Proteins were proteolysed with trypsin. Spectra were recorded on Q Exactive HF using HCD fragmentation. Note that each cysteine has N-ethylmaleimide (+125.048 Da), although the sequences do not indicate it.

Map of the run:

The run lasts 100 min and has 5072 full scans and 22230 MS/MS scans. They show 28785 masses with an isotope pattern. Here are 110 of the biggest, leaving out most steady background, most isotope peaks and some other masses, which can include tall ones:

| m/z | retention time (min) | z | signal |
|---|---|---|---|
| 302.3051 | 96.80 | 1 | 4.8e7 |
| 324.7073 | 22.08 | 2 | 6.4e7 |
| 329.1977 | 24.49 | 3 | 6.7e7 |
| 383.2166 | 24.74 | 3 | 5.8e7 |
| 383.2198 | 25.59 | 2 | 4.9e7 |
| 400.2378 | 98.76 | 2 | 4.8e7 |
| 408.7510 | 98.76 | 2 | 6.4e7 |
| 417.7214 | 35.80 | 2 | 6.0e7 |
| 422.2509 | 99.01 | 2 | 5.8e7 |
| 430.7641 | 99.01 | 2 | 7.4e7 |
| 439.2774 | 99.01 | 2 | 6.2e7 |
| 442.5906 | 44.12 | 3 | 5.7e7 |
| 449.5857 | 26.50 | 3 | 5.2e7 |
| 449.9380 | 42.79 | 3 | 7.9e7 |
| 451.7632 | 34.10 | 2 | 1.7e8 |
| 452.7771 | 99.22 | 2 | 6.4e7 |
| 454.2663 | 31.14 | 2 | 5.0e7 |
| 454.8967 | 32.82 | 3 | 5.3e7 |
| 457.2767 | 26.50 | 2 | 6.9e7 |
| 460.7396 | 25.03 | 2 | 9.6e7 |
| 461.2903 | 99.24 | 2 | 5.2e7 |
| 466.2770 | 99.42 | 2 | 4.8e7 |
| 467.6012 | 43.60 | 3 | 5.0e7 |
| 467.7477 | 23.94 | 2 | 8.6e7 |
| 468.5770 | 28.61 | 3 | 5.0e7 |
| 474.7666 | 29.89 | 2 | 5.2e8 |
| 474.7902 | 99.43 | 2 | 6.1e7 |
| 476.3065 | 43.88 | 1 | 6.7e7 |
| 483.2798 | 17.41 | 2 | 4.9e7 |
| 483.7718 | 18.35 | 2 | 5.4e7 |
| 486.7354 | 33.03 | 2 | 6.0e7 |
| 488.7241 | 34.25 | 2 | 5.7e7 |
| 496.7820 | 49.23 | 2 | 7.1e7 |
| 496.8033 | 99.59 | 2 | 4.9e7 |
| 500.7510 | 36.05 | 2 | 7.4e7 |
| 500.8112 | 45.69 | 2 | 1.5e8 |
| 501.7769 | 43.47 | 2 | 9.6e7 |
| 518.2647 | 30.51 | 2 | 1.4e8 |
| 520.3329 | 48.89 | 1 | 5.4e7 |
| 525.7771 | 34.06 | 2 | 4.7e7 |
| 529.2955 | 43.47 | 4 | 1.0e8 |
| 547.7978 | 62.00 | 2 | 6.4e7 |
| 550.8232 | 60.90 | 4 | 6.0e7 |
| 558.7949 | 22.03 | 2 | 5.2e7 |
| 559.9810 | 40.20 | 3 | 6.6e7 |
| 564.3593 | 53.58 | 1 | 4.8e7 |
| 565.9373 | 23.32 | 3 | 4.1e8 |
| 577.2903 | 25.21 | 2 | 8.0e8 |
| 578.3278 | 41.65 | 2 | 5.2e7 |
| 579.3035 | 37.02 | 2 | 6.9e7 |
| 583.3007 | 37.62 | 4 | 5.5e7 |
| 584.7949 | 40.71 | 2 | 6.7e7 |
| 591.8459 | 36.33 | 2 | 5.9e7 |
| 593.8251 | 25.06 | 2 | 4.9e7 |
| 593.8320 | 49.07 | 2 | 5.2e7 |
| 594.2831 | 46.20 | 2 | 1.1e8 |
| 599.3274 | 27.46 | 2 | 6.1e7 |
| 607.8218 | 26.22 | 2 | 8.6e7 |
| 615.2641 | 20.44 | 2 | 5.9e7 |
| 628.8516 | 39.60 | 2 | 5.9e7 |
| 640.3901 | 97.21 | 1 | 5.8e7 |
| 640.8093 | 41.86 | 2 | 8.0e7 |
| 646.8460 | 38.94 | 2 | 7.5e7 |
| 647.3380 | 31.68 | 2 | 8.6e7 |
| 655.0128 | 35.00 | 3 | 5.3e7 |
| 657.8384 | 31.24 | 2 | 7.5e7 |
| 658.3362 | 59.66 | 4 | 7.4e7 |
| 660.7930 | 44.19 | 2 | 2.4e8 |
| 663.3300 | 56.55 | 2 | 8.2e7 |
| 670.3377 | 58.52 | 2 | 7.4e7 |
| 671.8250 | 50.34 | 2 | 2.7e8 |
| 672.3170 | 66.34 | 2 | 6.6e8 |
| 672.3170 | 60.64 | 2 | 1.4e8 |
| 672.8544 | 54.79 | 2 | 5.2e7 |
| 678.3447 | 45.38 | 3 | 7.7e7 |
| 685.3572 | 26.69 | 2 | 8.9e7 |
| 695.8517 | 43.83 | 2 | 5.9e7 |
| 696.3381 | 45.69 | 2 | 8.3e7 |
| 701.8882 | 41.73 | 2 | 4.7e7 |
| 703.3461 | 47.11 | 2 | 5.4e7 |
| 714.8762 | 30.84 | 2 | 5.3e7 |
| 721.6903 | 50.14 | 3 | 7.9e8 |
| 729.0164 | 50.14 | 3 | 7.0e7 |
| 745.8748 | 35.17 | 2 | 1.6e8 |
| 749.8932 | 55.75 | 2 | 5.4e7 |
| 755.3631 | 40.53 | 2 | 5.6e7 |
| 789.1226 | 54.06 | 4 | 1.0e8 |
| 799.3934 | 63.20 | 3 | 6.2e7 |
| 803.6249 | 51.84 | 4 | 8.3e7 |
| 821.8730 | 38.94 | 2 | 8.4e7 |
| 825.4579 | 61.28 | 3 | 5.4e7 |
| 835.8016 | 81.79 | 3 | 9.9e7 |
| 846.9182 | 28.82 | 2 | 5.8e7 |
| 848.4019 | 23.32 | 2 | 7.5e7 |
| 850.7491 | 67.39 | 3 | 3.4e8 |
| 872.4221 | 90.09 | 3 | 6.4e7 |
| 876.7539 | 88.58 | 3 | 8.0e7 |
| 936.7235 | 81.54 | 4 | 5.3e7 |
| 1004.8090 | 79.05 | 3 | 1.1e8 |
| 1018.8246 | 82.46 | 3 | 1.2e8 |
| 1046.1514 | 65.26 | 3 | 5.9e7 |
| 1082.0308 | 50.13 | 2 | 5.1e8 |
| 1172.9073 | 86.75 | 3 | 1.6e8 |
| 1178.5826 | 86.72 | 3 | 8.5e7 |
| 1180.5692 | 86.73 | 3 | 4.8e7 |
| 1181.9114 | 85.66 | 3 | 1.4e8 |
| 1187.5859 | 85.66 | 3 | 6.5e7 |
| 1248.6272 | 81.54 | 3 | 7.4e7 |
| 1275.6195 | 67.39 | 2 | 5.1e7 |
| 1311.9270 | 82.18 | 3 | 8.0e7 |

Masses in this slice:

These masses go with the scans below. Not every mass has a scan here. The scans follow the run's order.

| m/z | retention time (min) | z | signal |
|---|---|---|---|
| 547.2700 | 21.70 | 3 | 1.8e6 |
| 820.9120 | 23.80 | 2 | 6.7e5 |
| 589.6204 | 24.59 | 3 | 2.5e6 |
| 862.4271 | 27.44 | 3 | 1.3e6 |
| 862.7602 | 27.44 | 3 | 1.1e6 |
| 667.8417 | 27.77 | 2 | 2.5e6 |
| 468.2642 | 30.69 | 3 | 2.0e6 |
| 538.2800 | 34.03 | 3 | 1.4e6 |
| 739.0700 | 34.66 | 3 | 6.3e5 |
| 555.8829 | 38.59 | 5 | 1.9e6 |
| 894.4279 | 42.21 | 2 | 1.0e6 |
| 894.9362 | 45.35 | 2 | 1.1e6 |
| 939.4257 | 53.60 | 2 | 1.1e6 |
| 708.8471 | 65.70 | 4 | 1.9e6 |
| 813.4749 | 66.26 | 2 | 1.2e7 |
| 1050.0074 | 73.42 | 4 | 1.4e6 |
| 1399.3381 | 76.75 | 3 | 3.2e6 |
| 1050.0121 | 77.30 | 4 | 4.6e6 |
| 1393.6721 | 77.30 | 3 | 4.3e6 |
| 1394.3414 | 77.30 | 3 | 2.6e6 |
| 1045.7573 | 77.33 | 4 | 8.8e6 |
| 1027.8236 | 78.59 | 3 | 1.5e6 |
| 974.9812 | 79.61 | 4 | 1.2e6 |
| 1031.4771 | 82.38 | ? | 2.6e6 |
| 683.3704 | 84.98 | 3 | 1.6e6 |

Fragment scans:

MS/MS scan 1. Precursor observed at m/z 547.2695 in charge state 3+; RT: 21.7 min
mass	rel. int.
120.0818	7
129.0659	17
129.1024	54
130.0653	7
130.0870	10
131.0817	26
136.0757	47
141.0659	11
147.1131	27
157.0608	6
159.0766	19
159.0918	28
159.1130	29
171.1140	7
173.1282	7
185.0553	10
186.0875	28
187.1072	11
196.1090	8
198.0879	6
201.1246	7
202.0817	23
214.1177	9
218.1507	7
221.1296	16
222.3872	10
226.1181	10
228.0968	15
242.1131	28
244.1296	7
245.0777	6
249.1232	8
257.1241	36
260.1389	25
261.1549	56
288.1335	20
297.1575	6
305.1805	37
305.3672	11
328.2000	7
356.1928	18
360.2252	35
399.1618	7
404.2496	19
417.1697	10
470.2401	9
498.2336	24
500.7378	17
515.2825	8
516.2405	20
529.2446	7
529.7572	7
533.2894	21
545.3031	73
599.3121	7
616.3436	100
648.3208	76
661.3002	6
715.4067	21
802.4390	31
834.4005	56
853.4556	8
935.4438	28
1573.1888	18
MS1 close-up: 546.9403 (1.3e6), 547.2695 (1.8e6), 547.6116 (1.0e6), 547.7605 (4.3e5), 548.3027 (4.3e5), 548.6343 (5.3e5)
Assignments: 129.07 = internal AG, 129.10 = y1-H2O, 130.09 = y1-NH3, 131.08 = y2 2+, 136.08 = imm(Y), 141.07 = internal SA-H2O, 147.11 = y1, 159.08 = internal SA, 159.11 = internal SV-CO, 171.11 = internal VA, 173.13 = internal TV-CO, 185.06 = b2-NH3, 186.09 = internal GQ, 187.11 = internal SV, 201.12 = internal TV, 202.08 = b2, 214.12 = internal VN, 244.13 = y2-NH3, 257.12 = internal AGQ, 261.15 = y2, 288.13 = a3, 356.19 = internal VAGQ, 360.23 = y3, 399.16 = b4-H2O, 417.17 = b4, 498.23 = b5-H2O, 516.24 = b5, 545.30 = y5, 599.31 = y6-NH3, 616.34 = y6, 661.30 = b6-H2O, 715.41 = y7, 802.44 = y8
ID: SNNTVYSASVAGQVNK picked at isotope +1
Assignment confidence: 99%

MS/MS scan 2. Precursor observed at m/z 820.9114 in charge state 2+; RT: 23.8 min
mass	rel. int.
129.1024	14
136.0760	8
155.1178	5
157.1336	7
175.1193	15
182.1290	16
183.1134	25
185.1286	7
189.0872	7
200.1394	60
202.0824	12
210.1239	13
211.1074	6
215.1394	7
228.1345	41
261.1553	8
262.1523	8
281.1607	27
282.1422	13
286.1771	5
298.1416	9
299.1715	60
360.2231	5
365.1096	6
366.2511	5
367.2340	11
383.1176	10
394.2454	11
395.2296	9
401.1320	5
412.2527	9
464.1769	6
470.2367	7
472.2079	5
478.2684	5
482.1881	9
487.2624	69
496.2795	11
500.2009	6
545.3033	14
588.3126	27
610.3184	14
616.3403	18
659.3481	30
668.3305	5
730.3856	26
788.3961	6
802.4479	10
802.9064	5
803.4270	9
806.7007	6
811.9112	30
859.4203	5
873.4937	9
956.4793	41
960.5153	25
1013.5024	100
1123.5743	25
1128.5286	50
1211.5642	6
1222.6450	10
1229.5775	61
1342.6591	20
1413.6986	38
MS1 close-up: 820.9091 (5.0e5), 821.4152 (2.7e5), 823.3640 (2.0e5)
Assignments: 129.10 = y1-H2O, 136.08 = imm(Y), 202.08 = b2, 261.16 = y2, 360.22 = y3, 545.30 = y5, 616.34 = y6, 802.45 = y8, 960.52 = y10, 1123.57 = y11, 1222.65 = y12
ID: SNNTVYSASVAGQVNK picked at isotope +2
Assignment confidence: 55%
Runners-up: SNN[Deamidated]TVYSASVAGQVNK picked at isotope +1 (25%); SN[Deamidated]NTVYSASVAGQVNK picked at isotope +1 (5%)

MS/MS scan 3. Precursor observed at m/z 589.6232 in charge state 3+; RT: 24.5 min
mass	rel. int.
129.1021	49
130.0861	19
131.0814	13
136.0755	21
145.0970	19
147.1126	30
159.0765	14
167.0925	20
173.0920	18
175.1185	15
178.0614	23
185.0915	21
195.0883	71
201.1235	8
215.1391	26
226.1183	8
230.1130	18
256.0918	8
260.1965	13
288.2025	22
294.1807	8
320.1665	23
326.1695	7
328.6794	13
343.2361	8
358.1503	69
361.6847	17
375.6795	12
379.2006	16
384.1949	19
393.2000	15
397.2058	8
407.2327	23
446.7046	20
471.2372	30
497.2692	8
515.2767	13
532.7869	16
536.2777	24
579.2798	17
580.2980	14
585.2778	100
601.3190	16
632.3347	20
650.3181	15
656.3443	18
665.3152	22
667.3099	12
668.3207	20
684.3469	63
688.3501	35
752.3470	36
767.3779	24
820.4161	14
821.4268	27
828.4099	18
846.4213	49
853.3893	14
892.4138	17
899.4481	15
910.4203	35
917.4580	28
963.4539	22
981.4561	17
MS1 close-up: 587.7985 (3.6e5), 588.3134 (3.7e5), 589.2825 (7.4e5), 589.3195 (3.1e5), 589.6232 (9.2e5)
Assignments: 129.10 = y1-H2O, 130.09 = y1-NH3, 131.08 = internal GT-CO, 136.08 = imm(Y), 145.10 = internal TA-CO, 147.11 = y1, 159.08 = internal GT, 167.09 = a2, 173.09 = internal TA, 195.09 = b2, 201.12 = internal VT, 230.11 = internal TAG, 260.20 = y2, 343.24 = y3-CH4SO, 358.15 = b3, 384.19 = b7-H2O 2+, 393.20 = b7 2+, 407.23 = y3, 446.70 = y8-H2O 2+, 471.24 = b4, 536.28 = y4, 585.28 = b5, 601.32 = y5-CH4SO, 665.32 = y5, 684.35 = b6, 688.35 = y6-CH4SO, 752.35 = y6, 767.38 = b7-H2O, 846.42 = y8-CH4SO, 853.39 = y7, 892.41 = y8-H2O, 910.42 = y8, 917.46 = y9-CH4SO, 963.45 = y9-H2O, 981.46 = y9
ID: GHYLNVTAGTSEEM[Oxidation]LK picked at isotope +1
Assignment confidence: 99%

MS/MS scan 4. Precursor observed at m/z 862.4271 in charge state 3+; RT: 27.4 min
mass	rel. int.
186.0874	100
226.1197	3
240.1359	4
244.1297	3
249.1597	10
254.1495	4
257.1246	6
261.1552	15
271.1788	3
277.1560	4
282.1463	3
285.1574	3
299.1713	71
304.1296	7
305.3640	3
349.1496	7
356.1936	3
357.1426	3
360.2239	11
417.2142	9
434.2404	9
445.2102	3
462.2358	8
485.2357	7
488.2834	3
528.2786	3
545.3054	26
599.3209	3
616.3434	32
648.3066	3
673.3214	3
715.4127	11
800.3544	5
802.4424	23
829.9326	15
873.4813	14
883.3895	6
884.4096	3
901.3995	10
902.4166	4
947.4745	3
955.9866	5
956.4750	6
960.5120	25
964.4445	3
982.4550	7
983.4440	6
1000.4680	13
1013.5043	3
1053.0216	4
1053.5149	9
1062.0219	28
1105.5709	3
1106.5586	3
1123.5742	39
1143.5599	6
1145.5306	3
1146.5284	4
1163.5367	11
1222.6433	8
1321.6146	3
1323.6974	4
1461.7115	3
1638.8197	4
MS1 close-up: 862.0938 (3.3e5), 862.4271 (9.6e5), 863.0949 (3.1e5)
Assignments: 186.09 = b2, 244.13 = y2-NH3, 249.16 = internal IY-CO, 257.12 = internal AGQ, 261.16 = y2, 271.18 = a3, 277.16 = internal IY, 282.15 = b3-NH3, 285.16 = internal GQV, 299.17 = b3, 356.19 = internal VAGQ, 357.14 = internal PDGS, 360.22 = y3, 434.24 = a4, 445.21 = b4-NH3, 462.24 = b4, 485.24 = internal PDGSK, 488.28 = y4, 528.28 = y5-NH3, 545.31 = y5, 599.32 = y6-NH3, 616.34 = y6, 715.41 = y7, 800.35 = b8-H2O, 802.44 = y8, 873.48 = y9, 947.47 = y19-NH3 2+, 955.99 = y19 2+, 960.51 = y10, 1013.50 = y20 2+, 1053.02 = y21-H2O 2+, 1053.51 = y21-NH3 2+, 1062.02 = y21 2+, 1105.57 = y11-H2O, 1106.56 = y11-NH3, 1123.57 = y11, 1143.56 = y22 2+, 1222.64 = y12, 1323.70 = y13, 1461.71 = b14, 1638.82 = y16
ID: GQIYPDGSKSNNTVYSASVAGQVNK picked at isotope +1
Assignment confidence: 99%

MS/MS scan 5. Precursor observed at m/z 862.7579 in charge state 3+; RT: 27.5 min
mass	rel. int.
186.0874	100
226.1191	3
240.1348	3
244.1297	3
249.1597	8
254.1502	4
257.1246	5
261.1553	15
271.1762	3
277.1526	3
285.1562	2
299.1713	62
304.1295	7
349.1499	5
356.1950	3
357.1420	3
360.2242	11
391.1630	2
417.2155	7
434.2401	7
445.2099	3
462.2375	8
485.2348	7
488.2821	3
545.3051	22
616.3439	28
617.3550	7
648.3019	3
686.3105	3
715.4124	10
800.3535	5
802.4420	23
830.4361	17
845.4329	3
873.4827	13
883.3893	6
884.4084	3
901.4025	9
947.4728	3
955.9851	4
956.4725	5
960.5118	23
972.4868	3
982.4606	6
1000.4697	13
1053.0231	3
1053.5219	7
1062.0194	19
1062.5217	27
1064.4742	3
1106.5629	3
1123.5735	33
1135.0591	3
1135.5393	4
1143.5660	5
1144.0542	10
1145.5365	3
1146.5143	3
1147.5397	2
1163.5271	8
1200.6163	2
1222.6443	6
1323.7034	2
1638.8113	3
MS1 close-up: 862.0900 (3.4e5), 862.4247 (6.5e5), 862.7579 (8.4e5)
Assignments: 186.09 = b2, 244.13 = y2-NH3, 249.16 = internal IY-CO, 257.12 = internal AGQ, 261.16 = y2, 271.18 = a3, 277.15 = internal IY, 285.16 = internal GQV, 299.17 = b3, 356.20 = internal VAGQ, 357.14 = internal PDGS, 360.22 = y3, 434.24 = a4, 445.21 = b4-NH3, 462.24 = b4, 485.23 = internal PDGSK, 488.28 = y4, 545.31 = y5, 616.34 = y6, 715.41 = y7, 800.35 = b8-H2O, 802.44 = y8, 873.48 = y9, 947.47 = y19-NH3 2+, 955.99 = y19 2+, 960.51 = y10, 1053.02 = y21-H2O 2+, 1053.52 = y21-NH3 2+, 1062.02 = y21 2+, 1062.52 = y21 2+ isotope, 1106.56 = y11-NH3, 1123.57 = y11, 1143.57 = y22 2+, 1147.54 = b11, 1222.64 = y12, 1323.70 = y13, 1638.81 = y16
ID: GQIYPDGSKSNNTVYSASVAGQVNK picked at isotope +2
Assignment confidence: 90%
Runners-up: GQIYPDGSKSNN[Deamidated]TVYSASVAGQVNK picked at isotope +1 (10%)

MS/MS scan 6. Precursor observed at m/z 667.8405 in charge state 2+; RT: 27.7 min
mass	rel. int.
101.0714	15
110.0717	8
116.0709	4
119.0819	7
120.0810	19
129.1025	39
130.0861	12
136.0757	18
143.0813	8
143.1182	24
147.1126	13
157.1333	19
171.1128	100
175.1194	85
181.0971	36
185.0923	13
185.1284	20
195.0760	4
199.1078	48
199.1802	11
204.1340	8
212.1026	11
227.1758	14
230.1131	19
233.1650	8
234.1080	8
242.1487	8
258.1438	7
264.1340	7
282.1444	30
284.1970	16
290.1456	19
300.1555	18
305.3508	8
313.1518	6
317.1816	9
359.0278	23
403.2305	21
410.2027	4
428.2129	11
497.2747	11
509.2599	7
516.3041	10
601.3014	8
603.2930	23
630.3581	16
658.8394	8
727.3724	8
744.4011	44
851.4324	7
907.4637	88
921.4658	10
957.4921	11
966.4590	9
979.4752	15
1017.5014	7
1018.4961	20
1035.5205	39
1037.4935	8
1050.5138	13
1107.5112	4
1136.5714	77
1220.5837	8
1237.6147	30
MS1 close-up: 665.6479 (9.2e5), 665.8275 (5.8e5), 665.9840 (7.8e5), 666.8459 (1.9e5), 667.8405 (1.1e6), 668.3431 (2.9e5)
Assignments: 101.07 = imm(Q), 136.08 = imm(Y), 171.11 = a2, 175.12 = y1, 181.10 = b2-H2O, 199.11 = b2, 199.18 = internal LL-CO, 212.10 = internal TQ-H2O, 227.18 = internal LL, 230.11 = internal TQ, 282.14 = b3-H2O, 290.15 = y2, 300.16 = b3, 403.23 = y3, 410.20 = b4-H2O, 428.21 = b4, 509.26 = y8-H2O 2+, 630.36 = y5, 658.84 = p-H2O 2+, 727.37 = y6-NH3, 744.40 = y6, 907.46 = y7, 1018.50 = y8-NH3, 1035.52 = y8, 1136.57 = y9, 1220.58 = y10-NH3, 1237.61 = y10
ID: PTTQYNNLLDR
Assignment confidence: 99%

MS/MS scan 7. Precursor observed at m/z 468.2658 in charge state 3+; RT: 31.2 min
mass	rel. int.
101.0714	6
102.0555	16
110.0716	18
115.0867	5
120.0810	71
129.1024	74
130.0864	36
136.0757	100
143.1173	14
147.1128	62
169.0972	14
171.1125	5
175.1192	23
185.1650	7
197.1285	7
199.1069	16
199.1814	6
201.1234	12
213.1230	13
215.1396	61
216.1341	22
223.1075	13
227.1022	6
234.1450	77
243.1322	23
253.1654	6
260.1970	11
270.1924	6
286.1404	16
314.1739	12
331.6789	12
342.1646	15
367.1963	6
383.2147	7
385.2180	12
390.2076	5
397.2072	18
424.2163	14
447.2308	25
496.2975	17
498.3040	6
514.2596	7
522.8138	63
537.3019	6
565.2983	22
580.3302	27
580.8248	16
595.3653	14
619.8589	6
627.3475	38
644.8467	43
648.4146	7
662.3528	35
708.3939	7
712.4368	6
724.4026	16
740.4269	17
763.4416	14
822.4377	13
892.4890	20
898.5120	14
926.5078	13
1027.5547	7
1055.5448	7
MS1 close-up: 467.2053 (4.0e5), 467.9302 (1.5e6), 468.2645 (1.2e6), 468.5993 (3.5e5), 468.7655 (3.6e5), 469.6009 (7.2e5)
Assignments: 102.06 = imm(E), 129.10 = y1-H2O, 130.09 = y1-NH3, 136.08 = imm(Y), 147.11 = y1, 169.10 = internal PA, 199.11 = y3 2+, 215.14 = a2, 216.13 = y2-H2O, 234.15 = y2, 243.13 = b2, 270.19 = internal LR, 314.17 = b5 2+, 331.68 = y6 2+, 385.22 = internal DLR, 397.21 = y3, 498.30 = internal DLRI, 514.26 = internal EDLR, 522.81 = y9 2+, 565.30 = y5, 580.33 = y10 2+, 627.35 = b5, 644.85 = y11 2+, 662.35 = y6, 712.44 = a6, 740.43 = b6
ID: LEDLRIPPAYSK picked at isotope +1
Assignment confidence: 99%

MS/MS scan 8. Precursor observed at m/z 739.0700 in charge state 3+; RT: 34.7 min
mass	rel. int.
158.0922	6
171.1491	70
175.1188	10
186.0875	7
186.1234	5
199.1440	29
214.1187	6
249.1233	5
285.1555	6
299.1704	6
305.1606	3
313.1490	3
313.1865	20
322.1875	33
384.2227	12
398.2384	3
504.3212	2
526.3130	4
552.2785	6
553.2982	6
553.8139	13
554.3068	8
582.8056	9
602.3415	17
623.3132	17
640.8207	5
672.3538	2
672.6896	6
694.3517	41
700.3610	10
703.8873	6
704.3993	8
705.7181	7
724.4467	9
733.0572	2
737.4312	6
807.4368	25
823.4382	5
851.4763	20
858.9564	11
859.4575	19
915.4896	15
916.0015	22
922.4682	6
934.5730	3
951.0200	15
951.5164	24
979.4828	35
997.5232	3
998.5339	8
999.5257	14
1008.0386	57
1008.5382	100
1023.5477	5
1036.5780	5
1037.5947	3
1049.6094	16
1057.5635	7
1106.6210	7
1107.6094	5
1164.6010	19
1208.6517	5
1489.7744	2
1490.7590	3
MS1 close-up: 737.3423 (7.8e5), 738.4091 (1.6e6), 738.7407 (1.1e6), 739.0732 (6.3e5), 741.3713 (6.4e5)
Assignments: 158.09 = y1-NH3, 171.15 = a2, 175.12 = y1, 186.09 = internal NA, 186.12 = internal GK, 199.14 = b2, 214.12 = internal VN, 285.16 = internal VNA, 299.17 = internal NAL, 305.16 = y2-NH3, 313.19 = b3, 322.19 = y2, 384.22 = b4, 398.24 = internal VNAL, 552.28 = y4, 553.81 = b11 2+, 582.81 = y11 2+, 623.31 = y5, 694.35 = y6, 703.89 = b14 2+, 724.45 = b7, 807.44 = y7, 823.44 = y15 2+, 858.96 = y16 2+, 859.46 = y16 2+ isotope, 915.49 = y17 2+, 922.47 = y8, 934.57 = b9, 951.02 = y18 2+, 951.52 = y18 2+ isotope, 979.48 = y9, 999.53 = y19-NH3 2+, 1008.04 = y19 2+, 1008.54 = y19 2+ isotope, 1049.61 = b10, 1057.56 = y20 2+, 1106.62 = b11, 1164.60 = y11, 1489.77 = y14
ID: VVNALARPIDGKGDIAATEFR picked at isotope +2
Assignment confidence: 99%

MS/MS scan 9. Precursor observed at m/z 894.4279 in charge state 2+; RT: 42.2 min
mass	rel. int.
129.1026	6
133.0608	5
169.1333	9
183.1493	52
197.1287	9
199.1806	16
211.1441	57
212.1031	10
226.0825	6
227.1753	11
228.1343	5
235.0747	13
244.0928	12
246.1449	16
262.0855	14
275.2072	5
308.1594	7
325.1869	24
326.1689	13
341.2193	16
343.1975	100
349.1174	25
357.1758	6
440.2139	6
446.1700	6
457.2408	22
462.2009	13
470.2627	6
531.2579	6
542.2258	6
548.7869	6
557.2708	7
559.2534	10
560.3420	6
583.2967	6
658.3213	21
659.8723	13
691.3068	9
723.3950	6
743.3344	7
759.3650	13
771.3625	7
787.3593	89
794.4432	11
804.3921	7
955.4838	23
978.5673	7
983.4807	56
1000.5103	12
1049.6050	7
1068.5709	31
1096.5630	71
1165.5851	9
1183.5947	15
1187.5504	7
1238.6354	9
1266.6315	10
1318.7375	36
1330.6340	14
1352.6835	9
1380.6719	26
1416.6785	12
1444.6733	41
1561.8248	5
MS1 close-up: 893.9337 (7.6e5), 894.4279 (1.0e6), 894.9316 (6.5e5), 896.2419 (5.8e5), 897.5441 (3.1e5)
Assignments: 133.06 = y1, 169.13 = internal PV-CO, 183.15 = internal PL-CO, 197.13 = internal PV, 211.14 = internal PL, 212.10 = internal NP, 228.13 = y2-H2O, 235.07 = internal SM[Oxidation], 246.14 = y2, 262.09 = internal M[Oxidation]N, 325.19 = y3-H2O, 326.17 = y3-NH3, 343.20 = y3, 349.12 = internal SM[Oxidation]N, 440.21 = y4-NH3, 446.17 = internal SM[Oxidation]NP, 457.24 = y4, 462.20 = internal LSM[Oxidation]N, 548.79 = b10 2+, 557.27 = b5, 583.30 = b11-H2O 2+, 658.32 = b6, 691.31 = y6, 759.37 = a7, 771.36 = b14 2+, 787.36 = b7, 804.39 = y7, 955.48 = a9, 983.48 = b9, 1000.51 = y9, 1068.57 = a10, 1096.56 = b10, 1165.59 = b11-H2O, 1183.59 = b11, 1266.63 = b12-CH4SO, 1330.63 = b12, 1380.67 = b13-CH4SO, 1416.68 = a13, 1444.67 = b13
ID: GIDRDTEPVLSM[Oxidation]NPLN picked at isotope +1
Assignment confidence: 99%

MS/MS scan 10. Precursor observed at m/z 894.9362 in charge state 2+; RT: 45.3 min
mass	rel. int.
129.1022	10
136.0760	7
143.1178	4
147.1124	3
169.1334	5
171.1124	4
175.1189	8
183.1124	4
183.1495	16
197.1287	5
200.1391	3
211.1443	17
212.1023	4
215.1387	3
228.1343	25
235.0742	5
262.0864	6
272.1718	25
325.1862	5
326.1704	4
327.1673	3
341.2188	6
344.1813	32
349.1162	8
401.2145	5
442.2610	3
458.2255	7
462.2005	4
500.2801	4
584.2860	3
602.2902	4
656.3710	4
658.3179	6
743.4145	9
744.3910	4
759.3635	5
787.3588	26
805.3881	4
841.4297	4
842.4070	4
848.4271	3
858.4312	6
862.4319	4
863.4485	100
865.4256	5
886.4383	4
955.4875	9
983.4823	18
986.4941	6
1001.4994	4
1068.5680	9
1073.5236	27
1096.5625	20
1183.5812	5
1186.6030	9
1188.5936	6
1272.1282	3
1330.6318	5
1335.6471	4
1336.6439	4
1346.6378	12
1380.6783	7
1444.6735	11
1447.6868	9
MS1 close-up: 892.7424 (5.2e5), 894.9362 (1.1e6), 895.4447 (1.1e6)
Assignments: 143.12 = a2, 171.11 = b2, 325.19 = internal NPL, 326.17 = y3-H2O, 344.18 = y3, 349.12 = internal SM[Oxidation]N, 458.23 = y4, 462.20 = internal LSM[Oxidation]N, 658.32 = b6, 759.36 = a7, 787.36 = b7, 862.43 = p-CH4SO 2+, 886.44 = y8-H2O, 955.49 = a9, 983.48 = b9, 1001.50 = y9, 1068.57 = a10, 1096.56 = b10, 1330.63 = b12, 1380.68 = b13-CH4SO, 1444.67 = b13
ID: GIDRDTEPVLSM[Oxidation]NPLN[Deamidated] picked at isotope +1
Assignment confidence: 90%

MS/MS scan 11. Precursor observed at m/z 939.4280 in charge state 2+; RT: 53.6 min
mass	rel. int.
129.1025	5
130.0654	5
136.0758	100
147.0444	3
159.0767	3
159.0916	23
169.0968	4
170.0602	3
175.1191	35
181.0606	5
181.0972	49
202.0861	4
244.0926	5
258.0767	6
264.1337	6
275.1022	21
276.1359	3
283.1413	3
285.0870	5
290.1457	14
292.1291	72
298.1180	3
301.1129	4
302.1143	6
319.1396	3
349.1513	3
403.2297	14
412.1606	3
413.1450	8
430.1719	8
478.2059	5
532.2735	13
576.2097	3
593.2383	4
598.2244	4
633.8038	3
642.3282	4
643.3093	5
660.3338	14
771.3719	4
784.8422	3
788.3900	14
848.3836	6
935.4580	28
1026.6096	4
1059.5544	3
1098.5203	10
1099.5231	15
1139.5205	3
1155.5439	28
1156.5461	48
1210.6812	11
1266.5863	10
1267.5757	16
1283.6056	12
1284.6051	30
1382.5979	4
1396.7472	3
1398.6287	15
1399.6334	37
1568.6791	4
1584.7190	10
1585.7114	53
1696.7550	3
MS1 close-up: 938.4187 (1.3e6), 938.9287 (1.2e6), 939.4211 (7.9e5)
Assignments: 136.08 = imm(Y), 159.09 = imm(W), 175.12 = y1, 244.09 = internal DQ, 264.13 = a2, 275.10 = b2-NH3, 276.14 = internal FQ, 290.15 = y2, 292.13 = b2, 301.11 = internal DQG, 302.11 = internal WD, 349.15 = internal QGY, 403.23 = y3, 430.17 = internal QWD, 478.21 = b3, 532.27 = y4, 576.21 = b4-NH3, 593.24 = b4, 643.31 = y5-NH3, 660.33 = y5, 788.39 = y6, 935.46 = y7, 1098.52 = y8, 1099.52 = y8 isotope, 1155.54 = y9, 1156.55 = y9 isotope, 1266.59 = y10-NH3, 1283.61 = y10, 1284.61 = y10 isotope, 1398.63 = y11, 1399.63 = y11 isotope, 1568.68 = b12-H2O, 1584.72 = y12, 1585.71 = y12 isotope
ID: YQWDQGYFQQEIDR picked at isotope +2
Assignment confidence: 95%

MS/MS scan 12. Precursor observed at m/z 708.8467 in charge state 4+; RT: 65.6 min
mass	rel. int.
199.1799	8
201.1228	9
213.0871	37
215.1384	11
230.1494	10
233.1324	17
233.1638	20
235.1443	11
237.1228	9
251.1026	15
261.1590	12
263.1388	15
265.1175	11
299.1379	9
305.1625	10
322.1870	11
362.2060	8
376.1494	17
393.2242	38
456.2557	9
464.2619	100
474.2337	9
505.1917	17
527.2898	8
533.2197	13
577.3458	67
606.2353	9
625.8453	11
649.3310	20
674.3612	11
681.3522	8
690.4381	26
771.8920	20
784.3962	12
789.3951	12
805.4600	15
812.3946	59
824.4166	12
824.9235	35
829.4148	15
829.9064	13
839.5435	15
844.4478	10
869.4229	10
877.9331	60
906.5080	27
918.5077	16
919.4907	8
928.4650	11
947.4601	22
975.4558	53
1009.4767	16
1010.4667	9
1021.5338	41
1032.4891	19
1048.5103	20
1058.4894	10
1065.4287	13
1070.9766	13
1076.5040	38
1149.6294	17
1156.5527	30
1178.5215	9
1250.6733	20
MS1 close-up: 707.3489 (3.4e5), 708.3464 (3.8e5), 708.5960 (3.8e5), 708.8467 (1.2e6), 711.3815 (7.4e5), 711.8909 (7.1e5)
Assignments: 213.09 = internal PD, 215.14 = internal LT, 230.15 = internal TK, 237.12 = internal TY-CO, 251.10 = a2, 265.12 = internal TY, 305.16 = y2-NH3, 322.19 = y2, 376.15 = internal PDY, 393.22 = y3, 464.26 = y4, 505.19 = internal PDYE, 577.35 = y5, 625.85 = y11 2+, 649.33 = b5, 681.35 = y12-H2O 2+, 690.44 = y6, 771.89 = y13 2+, 784.40 = a6, 805.46 = y7, 812.39 = b6, 829.41 = y14 2+, 869.42 = y15-NH3 2+, 877.93 = y15 2+, 906.51 = y8, 928.47 = y16 2+, 947.46 = a7, 975.46 = b7, 1021.53 = y9, 1048.51 = a8, 1058.49 = b8-H2O, 1070.98 = b17 2+, 1076.50 = b8, 1149.63 = y10, 1250.67 = y11
ID: DYRLTYYTPDYETKDTDILAAFR picked at isotope +2
Assignment confidence: 99%

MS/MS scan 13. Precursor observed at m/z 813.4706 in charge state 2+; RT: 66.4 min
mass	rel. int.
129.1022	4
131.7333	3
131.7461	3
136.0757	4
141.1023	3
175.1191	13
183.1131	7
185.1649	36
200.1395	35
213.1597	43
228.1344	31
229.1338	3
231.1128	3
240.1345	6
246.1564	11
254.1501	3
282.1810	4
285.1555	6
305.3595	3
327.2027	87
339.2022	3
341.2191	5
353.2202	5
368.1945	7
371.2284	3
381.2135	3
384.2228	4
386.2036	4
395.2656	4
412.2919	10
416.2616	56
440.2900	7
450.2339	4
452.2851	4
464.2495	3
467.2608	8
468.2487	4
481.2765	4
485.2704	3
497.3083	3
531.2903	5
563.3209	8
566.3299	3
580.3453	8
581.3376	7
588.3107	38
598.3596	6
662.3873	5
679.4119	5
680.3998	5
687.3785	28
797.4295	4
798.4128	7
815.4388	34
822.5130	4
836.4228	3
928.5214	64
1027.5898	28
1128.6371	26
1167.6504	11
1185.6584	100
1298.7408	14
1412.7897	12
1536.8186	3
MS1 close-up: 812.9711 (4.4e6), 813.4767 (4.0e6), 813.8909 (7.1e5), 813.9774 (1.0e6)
Assignments: 175.12 = y1, 185.16 = a2, 200.14 = internal LN-CO, 213.16 = b2, 228.13 = internal LN, 246.16 = y2, 285.16 = internal NIG, 327.20 = b3, 341.22 = internal LNI, 371.23 = internal IGTV, 386.20 = internal NIGT, 412.29 = a4, 416.26 = y4, 440.29 = b4, 497.31 = b5, 531.29 = y5, 580.35 = b6-H2O, 588.31 = y6, 598.36 = b6, 679.41 = b7-H2O, 680.40 = b7-NH3, 687.38 = y7, 797.43 = y8-H2O, 798.41 = y8-NH3, 815.44 = y8, 928.52 = y9, 1027.59 = y10, 1128.64 = y11, 1167.65 = y12-H2O, 1185.66 = y12, 1298.74 = y13, 1412.79 = y14
ID: VLNIGTVLQVGDGIAR picked at isotope +1
Assignment confidence: 99%

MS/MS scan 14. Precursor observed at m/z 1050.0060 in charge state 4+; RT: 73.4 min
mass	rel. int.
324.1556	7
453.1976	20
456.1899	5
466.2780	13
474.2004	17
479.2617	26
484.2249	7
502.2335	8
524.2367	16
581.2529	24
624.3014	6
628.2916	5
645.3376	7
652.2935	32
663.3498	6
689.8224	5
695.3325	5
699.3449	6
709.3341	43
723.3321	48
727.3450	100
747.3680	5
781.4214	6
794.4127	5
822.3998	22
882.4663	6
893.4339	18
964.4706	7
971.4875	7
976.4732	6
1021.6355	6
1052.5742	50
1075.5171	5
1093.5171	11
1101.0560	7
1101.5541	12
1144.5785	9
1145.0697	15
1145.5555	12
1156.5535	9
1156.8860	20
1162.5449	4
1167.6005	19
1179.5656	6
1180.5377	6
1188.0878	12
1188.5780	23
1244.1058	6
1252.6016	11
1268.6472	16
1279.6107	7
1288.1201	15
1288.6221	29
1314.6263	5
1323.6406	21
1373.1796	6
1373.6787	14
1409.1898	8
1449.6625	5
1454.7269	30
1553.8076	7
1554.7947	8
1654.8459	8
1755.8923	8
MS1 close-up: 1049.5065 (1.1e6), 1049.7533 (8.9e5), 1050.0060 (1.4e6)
Assignments: 324.16 = internal PPE, 453.20 = internal PPEE, 456.19 = b4-H2O, 466.28 = y3, 474.20 = b4, 479.26 = internal PQPGV, 502.23 = internal VWTD, 524.24 = internal PPEEA, 581.25 = internal PPEEAG, 663.35 = b7-CH4SO, 699.34 = a7, 709.33 = b7-H2O, 727.35 = b7, 781.42 = y6, 882.47 = y7, 971.49 = y16 2+, 1052.57 = y9, 1101.06 = y19 2+, 1101.55 = y19 2+ isotope, 1156.55 = y33 3+, 1156.89 = y33 3+ isotope, 1167.60 = y10, 1179.57 = y21-NH3 2+, 1188.09 = y21 2+, 1252.60 = y22 2+, 1268.65 = y11, 1279.61 = y23-NH3 2+, 1288.12 = y23 2+, 1288.62 = y23 2+ isotope, 1314.63 = y24-H2O 2+, 1323.64 = y24 2+, 1373.18 = y25 2+, 1373.68 = y25 2+ isotope, 1449.66 = b15, 1454.73 = y12, 1553.81 = y13, 1654.85 = y14, 1755.89 = y15
ID: M[Oxidation]TPQPGVPPEEAGAAVAAESSTGTWTTVWTDGLTSLDRYK picked at isotope +3
Assignment confidence: 99%

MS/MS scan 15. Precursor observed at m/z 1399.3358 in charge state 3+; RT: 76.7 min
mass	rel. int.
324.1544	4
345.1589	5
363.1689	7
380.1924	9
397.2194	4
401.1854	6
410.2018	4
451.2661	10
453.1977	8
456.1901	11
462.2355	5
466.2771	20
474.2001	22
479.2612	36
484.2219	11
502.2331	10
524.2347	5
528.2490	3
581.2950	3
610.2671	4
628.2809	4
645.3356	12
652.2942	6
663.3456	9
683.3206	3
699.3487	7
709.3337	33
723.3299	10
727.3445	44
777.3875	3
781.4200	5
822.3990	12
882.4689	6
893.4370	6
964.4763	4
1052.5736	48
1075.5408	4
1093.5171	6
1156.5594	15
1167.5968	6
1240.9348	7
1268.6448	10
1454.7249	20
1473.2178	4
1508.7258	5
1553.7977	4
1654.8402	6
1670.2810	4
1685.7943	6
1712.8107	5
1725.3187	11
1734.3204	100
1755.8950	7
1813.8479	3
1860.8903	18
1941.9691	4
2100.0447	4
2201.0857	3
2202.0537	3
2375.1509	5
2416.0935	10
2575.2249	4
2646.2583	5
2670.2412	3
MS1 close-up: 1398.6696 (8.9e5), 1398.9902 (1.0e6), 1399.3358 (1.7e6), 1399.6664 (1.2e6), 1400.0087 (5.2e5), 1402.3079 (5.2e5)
Assignments: 324.15 = internal PPE, 380.19 = internal PQPG, 410.20 = b4-CH4SO, 453.20 = internal PPEE, 456.19 = b4-H2O, 466.28 = y3, 474.20 = b4, 479.26 = internal PQPGV, 524.23 = internal PPEEA, 610.27 = b6-H2O, 628.28 = b6, 663.35 = b7-CH4SO, 699.35 = a7, 709.33 = b7-H2O, 727.34 = b7, 781.42 = y6, 882.47 = y7, 1052.57 = y9, 1167.60 = y10, 1268.64 = y11, 1454.72 = y12, 1553.80 = y13, 1654.84 = y14, 1685.79 = y32 2+, 1725.32 = y33-H2O 2+, 1734.32 = y33 2+, 1755.90 = y15, 1860.89 = y36 2+, 1941.97 = y16, 2100.04 = y18, 2201.09 = y19, 2375.15 = y21, 2575.22 = y23, 2646.26 = y24
ID: M[Oxidation]TPQPGVPPEEAGAAVAAESSTGTWTTVWTDGLTSLDRYK picked at isotope +2
Assignment confidence: 99%

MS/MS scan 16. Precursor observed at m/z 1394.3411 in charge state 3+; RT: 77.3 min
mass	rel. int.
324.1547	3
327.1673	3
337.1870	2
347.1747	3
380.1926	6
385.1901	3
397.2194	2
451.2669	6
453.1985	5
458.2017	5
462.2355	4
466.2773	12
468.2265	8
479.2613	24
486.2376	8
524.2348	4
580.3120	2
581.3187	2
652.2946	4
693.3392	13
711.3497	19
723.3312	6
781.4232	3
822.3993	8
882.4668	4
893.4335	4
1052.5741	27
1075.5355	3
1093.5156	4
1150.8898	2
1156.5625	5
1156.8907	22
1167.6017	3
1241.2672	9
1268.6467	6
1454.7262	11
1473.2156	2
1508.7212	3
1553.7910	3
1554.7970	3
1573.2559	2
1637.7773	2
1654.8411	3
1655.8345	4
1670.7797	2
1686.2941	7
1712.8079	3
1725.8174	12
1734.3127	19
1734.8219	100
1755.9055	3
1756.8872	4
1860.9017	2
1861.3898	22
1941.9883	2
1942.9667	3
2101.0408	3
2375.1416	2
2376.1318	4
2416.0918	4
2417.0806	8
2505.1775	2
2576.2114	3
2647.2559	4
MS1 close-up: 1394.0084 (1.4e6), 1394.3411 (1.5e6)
Assignments: 324.15 = internal PPE, 327.17 = internal TPQ, 380.19 = internal PQPG, 453.20 = internal PPEE, 458.20 = b4, 466.28 = y3, 479.26 = internal PQPGV, 524.23 = internal PPEEA, 693.34 = b7-H2O, 711.35 = b7, 781.42 = y6, 882.47 = y7, 1052.57 = y9, 1167.60 = y10, 1268.65 = y11, 1454.73 = y12, 1553.79 = y13, 1554.80 = y13 isotope, 1654.84 = y14, 1655.83 = y14 isotope, 1725.82 = y33-NH3 2+, 1734.31 = y33 2+, 1734.82 = y33 2+ isotope, 1755.91 = y15, 1860.90 = y36 2+, 1861.39 = y36 2+ isotope, 1941.99 = y16, 2375.14 = y21, 2376.13 = y21 isotope
ID: MTPQPGVPPEEAGAAVAAESSTGTWTTVWTDGLTSLDRYK picked at isotope +3
Assignment confidence: 90%

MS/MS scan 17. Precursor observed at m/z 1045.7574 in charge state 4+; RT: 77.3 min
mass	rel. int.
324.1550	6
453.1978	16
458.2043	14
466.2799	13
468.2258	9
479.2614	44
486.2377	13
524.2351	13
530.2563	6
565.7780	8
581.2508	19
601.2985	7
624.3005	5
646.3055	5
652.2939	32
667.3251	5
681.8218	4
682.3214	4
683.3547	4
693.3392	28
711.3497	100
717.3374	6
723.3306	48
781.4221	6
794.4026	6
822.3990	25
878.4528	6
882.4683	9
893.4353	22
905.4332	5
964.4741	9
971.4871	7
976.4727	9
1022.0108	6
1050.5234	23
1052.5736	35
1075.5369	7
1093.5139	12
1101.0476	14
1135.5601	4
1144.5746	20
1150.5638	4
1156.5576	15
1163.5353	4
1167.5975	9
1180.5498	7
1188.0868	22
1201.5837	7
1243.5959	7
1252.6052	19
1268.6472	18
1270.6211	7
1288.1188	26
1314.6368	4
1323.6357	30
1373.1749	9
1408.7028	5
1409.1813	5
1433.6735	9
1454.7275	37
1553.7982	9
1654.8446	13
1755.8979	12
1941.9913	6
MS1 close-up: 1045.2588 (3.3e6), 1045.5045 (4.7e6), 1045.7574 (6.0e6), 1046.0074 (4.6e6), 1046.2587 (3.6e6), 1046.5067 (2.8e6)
Assignments: 324.16 = internal PPE, 453.20 = internal PPEE, 458.20 = b4, 466.28 = y3, 479.26 = internal PQPGV, 524.24 = internal PPEEA, 683.35 = a7, 693.34 = b7-H2O, 711.35 = b7, 781.42 = y6, 878.45 = y15 2+, 882.47 = y7, 971.49 = y16 2+, 1022.01 = y17 2+, 1050.52 = y18 2+, 1052.57 = y9, 1101.05 = y19 2+, 1135.56 = y20-H2O 2+, 1144.57 = y20 2+, 1150.56 = y10-NH3, 1156.56 = y33 3+, 1163.54 = b11, 1167.60 = y10, 1188.09 = y21 2+, 1243.60 = y22-H2O 2+, 1252.61 = y22 2+, 1268.65 = y11, 1288.12 = y23 2+, 1314.64 = y24-H2O 2+, 1323.64 = y24 2+, 1373.17 = y25 2+, 1408.70 = y26 2+, 1433.67 = b15, 1454.73 = y12, 1553.80 = y13, 1654.84 = y14, 1755.90 = y15, 1941.99 = y16
ID: MTPQPGVPPEEAGAAVAAESSTGTWTTVWTDGLTSLDRYK picked at isotope +2
Assignment confidence: 99%

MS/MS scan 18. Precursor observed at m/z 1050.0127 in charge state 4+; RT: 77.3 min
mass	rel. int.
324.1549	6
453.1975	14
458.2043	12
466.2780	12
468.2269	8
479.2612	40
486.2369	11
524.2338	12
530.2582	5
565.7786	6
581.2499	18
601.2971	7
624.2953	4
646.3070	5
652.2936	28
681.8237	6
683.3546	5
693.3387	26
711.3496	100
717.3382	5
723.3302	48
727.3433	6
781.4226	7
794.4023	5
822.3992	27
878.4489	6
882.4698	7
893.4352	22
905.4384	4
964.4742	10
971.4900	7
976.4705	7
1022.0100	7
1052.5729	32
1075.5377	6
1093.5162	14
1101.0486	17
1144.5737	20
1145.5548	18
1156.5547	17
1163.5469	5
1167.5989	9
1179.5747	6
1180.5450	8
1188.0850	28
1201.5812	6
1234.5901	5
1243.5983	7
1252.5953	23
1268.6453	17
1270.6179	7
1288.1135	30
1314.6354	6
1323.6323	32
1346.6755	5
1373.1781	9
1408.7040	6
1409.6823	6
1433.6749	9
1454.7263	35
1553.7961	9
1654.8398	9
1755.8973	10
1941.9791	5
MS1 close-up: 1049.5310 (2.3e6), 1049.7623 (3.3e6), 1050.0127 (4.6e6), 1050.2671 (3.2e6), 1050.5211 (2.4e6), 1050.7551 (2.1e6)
Assignments: 458.20 = b4, 466.28 = y3, 479.26 = internal PQPGV, 683.35 = a7, 693.34 = b7-H2O, 711.35 = b7, 781.42 = y6, 878.45 = y15 2+, 882.47 = y7, 971.49 = y16 2+, 1022.01 = y17 2+, 1052.57 = y9, 1101.05 = y19 2+, 1144.57 = y20 2+, 1167.60 = y10, 1179.57 = y21-NH3 2+, 1188.09 = y21 2+, 1243.60 = y22-H2O 2+, 1252.60 = y22 2+, 1268.65 = y11, 1288.11 = y23 2+, 1314.64 = y24-H2O 2+, 1323.63 = y24 2+, 1373.18 = y25 2+, 1408.70 = y26 2+, 1454.73 = y12, 1553.80 = y13, 1654.84 = y14, 1755.90 = y15, 1941.98 = y16
ID: MTPQPGVP[Oxidation]PEEAGAAVAAESSTGTWTTVWTDGLTSLDRYK picked at isotope +3
Assignment confidence: 40%
Runners-up: MTPQPGVPP[Oxidation]EEAGAAVAAESSTGTWTTVWTDGLTSLDRYK picked at isotope +3 (40%); MTPQP[Oxidation]GVPPEEAGAAVAAESSTGTWTTVWTDGLTSLDRYK picked at isotope +3 (15%); M[Oxidation]TPQPGVPPEEAGAAVAAESSTGTWTTVWTDGLTSLDRYK picked at isotope +3 (5%)

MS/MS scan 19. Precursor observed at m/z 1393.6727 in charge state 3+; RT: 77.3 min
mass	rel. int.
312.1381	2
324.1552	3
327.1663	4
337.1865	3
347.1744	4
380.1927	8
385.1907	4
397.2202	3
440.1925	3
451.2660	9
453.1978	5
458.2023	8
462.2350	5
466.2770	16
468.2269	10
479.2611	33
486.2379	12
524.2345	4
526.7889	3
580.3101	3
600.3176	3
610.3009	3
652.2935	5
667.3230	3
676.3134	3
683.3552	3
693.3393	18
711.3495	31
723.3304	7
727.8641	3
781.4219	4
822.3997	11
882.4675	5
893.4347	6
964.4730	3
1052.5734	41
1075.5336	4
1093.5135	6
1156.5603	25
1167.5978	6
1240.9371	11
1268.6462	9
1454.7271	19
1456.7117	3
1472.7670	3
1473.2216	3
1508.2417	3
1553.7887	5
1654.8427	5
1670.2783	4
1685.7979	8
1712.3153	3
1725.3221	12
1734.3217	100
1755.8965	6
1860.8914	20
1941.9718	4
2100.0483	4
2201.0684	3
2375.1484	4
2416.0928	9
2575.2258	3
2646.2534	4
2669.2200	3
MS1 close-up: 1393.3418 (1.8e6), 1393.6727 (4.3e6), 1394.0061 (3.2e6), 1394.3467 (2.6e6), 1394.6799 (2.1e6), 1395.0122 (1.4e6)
Assignments: 312.14 = b3-H2O, 324.16 = internal PPE, 327.17 = internal TPQ, 380.19 = internal PQPG, 440.19 = b4-H2O, 453.20 = internal PPEE, 458.20 = b4, 466.28 = y3, 479.26 = internal PQPGV, 524.23 = internal PPEEA, 526.79 = y9 2+, 683.36 = a7, 693.34 = b7-H2O, 711.35 = b7, 727.86 = y12 2+, 781.42 = y6, 882.47 = y7, 1052.57 = y9, 1167.60 = y10, 1268.65 = y11, 1454.73 = y12, 1508.24 = y29 2+, 1553.79 = y13, 1654.84 = y14, 1685.80 = y32 2+, 1725.32 = y33-H2O 2+, 1734.32 = y33 2+, 1755.90 = y15, 1860.89 = y36 2+, 1941.97 = y16, 2100.05 = y18, 2201.07 = y19, 2375.15 = y21, 2575.23 = y23, 2646.25 = y24
ID: MTPQPGVPPEEAGAAVAAESSTGTWTTVWTDGLTSLDRYK picked at isotope +1
Assignment confidence: 99%

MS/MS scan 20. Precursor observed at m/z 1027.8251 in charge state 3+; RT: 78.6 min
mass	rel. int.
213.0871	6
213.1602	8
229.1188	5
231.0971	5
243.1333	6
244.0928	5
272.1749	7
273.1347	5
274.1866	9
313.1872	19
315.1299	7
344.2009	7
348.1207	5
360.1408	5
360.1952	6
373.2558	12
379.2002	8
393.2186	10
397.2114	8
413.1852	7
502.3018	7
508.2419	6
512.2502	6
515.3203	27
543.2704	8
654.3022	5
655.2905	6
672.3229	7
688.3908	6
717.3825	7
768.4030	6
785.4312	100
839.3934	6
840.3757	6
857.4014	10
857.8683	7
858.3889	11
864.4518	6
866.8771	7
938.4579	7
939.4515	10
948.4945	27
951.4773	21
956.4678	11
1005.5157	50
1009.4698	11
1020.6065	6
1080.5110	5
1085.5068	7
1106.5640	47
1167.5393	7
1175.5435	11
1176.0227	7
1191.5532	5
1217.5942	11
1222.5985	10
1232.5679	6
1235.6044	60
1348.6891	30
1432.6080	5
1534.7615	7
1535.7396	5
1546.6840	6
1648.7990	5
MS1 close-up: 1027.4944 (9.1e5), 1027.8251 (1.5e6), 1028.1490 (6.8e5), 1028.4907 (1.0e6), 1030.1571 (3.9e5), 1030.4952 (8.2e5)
Assignments: 515.32 = y5, 717.38 = y7, 864.45 = y8, 951.48 = y9, 1009.47 = y19 2+, 1222.60 = y12
ID: YSIEQVGVSVEFYGGELDGVSFSDPATVK picked at isotope +2
Assignment confidence: 35%
Runners-up: YSIEQ[Deamidated]VGVSVEFYGGELDGVSFSDPATVK picked at isotope +1 (25%)

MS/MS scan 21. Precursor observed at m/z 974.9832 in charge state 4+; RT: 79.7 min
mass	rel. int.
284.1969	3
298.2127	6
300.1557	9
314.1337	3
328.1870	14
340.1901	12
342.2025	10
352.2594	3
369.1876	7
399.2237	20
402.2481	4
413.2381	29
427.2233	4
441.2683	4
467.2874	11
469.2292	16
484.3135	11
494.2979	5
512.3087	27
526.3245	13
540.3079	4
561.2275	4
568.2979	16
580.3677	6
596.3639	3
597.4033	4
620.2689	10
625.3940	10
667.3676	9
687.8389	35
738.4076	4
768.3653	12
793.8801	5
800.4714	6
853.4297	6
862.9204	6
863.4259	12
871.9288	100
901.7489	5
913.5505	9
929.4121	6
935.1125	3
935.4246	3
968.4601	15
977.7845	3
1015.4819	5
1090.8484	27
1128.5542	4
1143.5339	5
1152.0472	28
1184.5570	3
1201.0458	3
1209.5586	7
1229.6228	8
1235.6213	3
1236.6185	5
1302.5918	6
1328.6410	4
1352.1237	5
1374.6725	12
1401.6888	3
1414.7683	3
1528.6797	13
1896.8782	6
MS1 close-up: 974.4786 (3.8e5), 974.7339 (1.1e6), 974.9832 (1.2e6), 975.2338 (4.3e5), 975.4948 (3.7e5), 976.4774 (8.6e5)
Assignments: 284.20 = b3, 328.19 = internal LVD, 340.19 = internal LPE, 342.20 = internal DLL, 369.19 = internal DPR, 399.22 = b4, 469.23 = internal PEIE, 484.31 = a5, 494.30 = b5-H2O, 512.31 = b5, 561.23 = internal PFNSD, 568.30 = internal PEIEV, 625.39 = b6, 667.37 = internal PEIEVV, 687.84 = y11 2+, 768.37 = y19 3+, 862.92 = y14-H2O 2+, 863.43 = y14-NH3 2+, 871.93 = y14 2+, 901.75 = y23 3+, 977.78 = y25 3+, 1015.48 = y26 3+, 1090.85 = y28 3+, 1128.55 = y29 3+, 1143.53 = y19-NH3 2+, 1152.05 = y19 2+, 1201.05 = y20-NH3 2+, 1209.56 = y20 2+, 1302.59 = y22 2+, 1352.12 = y23 2+, 1374.67 = y11
ID: ALVDLLPEIEVVADDPFNSDPRDPELMSEEVRER picked at isotope +2
Assignment confidence: 90%

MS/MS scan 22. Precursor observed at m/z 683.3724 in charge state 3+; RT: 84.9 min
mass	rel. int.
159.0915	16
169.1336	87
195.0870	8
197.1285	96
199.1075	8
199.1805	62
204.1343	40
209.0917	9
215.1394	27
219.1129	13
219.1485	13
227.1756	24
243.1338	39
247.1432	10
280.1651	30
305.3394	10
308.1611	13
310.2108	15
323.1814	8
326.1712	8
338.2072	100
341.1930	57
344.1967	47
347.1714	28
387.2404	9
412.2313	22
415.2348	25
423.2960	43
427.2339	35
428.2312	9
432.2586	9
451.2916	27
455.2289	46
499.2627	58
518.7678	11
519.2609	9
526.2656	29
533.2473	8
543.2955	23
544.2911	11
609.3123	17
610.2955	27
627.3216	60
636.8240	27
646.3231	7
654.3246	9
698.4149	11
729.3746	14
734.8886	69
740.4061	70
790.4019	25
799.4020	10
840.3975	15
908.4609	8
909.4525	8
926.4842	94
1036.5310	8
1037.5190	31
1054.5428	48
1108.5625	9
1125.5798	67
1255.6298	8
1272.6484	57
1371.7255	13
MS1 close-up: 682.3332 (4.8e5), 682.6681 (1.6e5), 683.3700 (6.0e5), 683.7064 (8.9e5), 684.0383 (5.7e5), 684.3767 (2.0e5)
Assignments: 159.09 = imm(W), 195.09 = internal HG, 197.13 = a2, 199.18 = internal IL-CO, 204.13 = y2, 215.14 = internal IE-CO, 219.11 = internal FA, 219.15 = internal VF-CO, 227.18 = internal IL, 243.13 = internal IE, 247.14 = internal VF, 308.16 = internal EPV-H2O, 310.21 = a3, 323.18 = y3-H2O, 326.17 = internal EPV, 338.21 = b3, 341.19 = y3, 344.20 = internal PVF, 347.17 = internal FAQ, 412.23 = y4, 415.23 = internal PVFA, 423.30 = a4, 428.23 = internal QWI, 451.29 = b4, 455.23 = y8-NH3 2+, 499.26 = y5, 518.77 = y9-H2O 2+, 519.26 = y9-NH3 2+, 533.25 = internal FAQW, 543.30 = internal PVFAQ, 609.31 = y6-H2O, 610.30 = y6-NH3, 627.32 = y6, 636.82 = y11 2+, 729.37 = internal PVFAQW, 734.89 = y13 2+, 740.41 = y7, 790.40 = y14-H2O 2+, 799.40 = y14 2+, 909.45 = y8-NH3, 926.48 = y8, 1036.53 = y9-H2O, 1037.52 = y9-NH3, 1054.54 = y9, 1108.56 = y10-NH3, 1125.58 = y10, 1255.63 = y11-NH3, 1272.65 = y11, 1371.73 = y12
ID: [Gln->pyro-Glu]-QILIEPVFAQWIQSAHGK
Assignment confidence: 99%

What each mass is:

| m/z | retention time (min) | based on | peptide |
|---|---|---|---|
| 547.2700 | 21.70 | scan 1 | SNNTVYSASVAGQVNK picked at isotope +1 |
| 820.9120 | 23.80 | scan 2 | SNNTVYSASVAGQVNK picked at isotope +2 (uncertain) |
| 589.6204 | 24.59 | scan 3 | GHYLNVTAGTSEEM[Oxidation]LK picked at isotope +1 |
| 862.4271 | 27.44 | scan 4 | GQIYPDGSKSNNTVYSASVAGQVNK picked at isotope +1 |
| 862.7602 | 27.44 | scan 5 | GQIYPDGSKSNNTVYSASVAGQVNK picked at isotope +2 |
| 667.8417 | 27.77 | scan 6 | PTTQYNNLLDR |
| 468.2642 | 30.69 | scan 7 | LEDLRIPPAYSK picked at isotope +1 |
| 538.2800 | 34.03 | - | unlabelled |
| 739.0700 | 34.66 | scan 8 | VVNALARPIDGKGDIAATEFR picked at isotope +2 |
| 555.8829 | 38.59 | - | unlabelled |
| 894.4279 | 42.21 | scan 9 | GIDRDTEPVLSM[Oxidation]NPLN picked at isotope +1 |
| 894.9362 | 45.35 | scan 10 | GIDRDTEPVLSM[Oxidation]NPLN[Deamidated] picked at isotope +1 |
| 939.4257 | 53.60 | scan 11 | YQWDQGYFQQEIDR picked at isotope +2 |
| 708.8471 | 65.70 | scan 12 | DYRLTYYTPDYETKDTDILAAFR picked at isotope +2 |
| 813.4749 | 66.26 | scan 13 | VLNIGTVLQVGDGIAR picked at isotope +1 |
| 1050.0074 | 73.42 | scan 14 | M[Oxidation]TPQPGVPPEEAGAAVAAESSTGTWTTVWTDGLTSLDRYK picked at isotope +3 |
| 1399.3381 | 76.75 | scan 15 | M[Oxidation]TPQPGVPPEEAGAAVAAESSTGTWTTVWTDGLTSLDRYK picked at isotope +2 |
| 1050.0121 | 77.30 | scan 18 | MTPQPGVP[Oxidation]PEEAGAAVAAESSTGTWTTVWTDGLTSLDRYK picked at isotope +3 (site uncertain) |
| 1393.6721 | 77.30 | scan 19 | MTPQPGVPPEEAGAAVAAESSTGTWTTVWTDGLTSLDRYK picked at isotope +1 |
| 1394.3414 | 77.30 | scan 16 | MTPQPGVPPEEAGAAVAAESSTGTWTTVWTDGLTSLDRYK picked at isotope +3 |
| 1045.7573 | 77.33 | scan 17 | MTPQPGVPPEEAGAAVAAESSTGTWTTVWTDGLTSLDRYK picked at isotope +2 |
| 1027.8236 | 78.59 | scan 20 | YSIEQVGVSVEFYGGELDGVSFSDPATVK picked at isotope +2 (only a guess) |
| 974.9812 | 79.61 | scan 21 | ALVDLLPEIEVVADDPFNSDPRDPELMSEEVRER picked at isotope +2 |
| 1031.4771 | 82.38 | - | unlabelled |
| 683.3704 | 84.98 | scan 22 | [Gln->pyro-Glu]-QILIEPVFAQWIQSAHGK |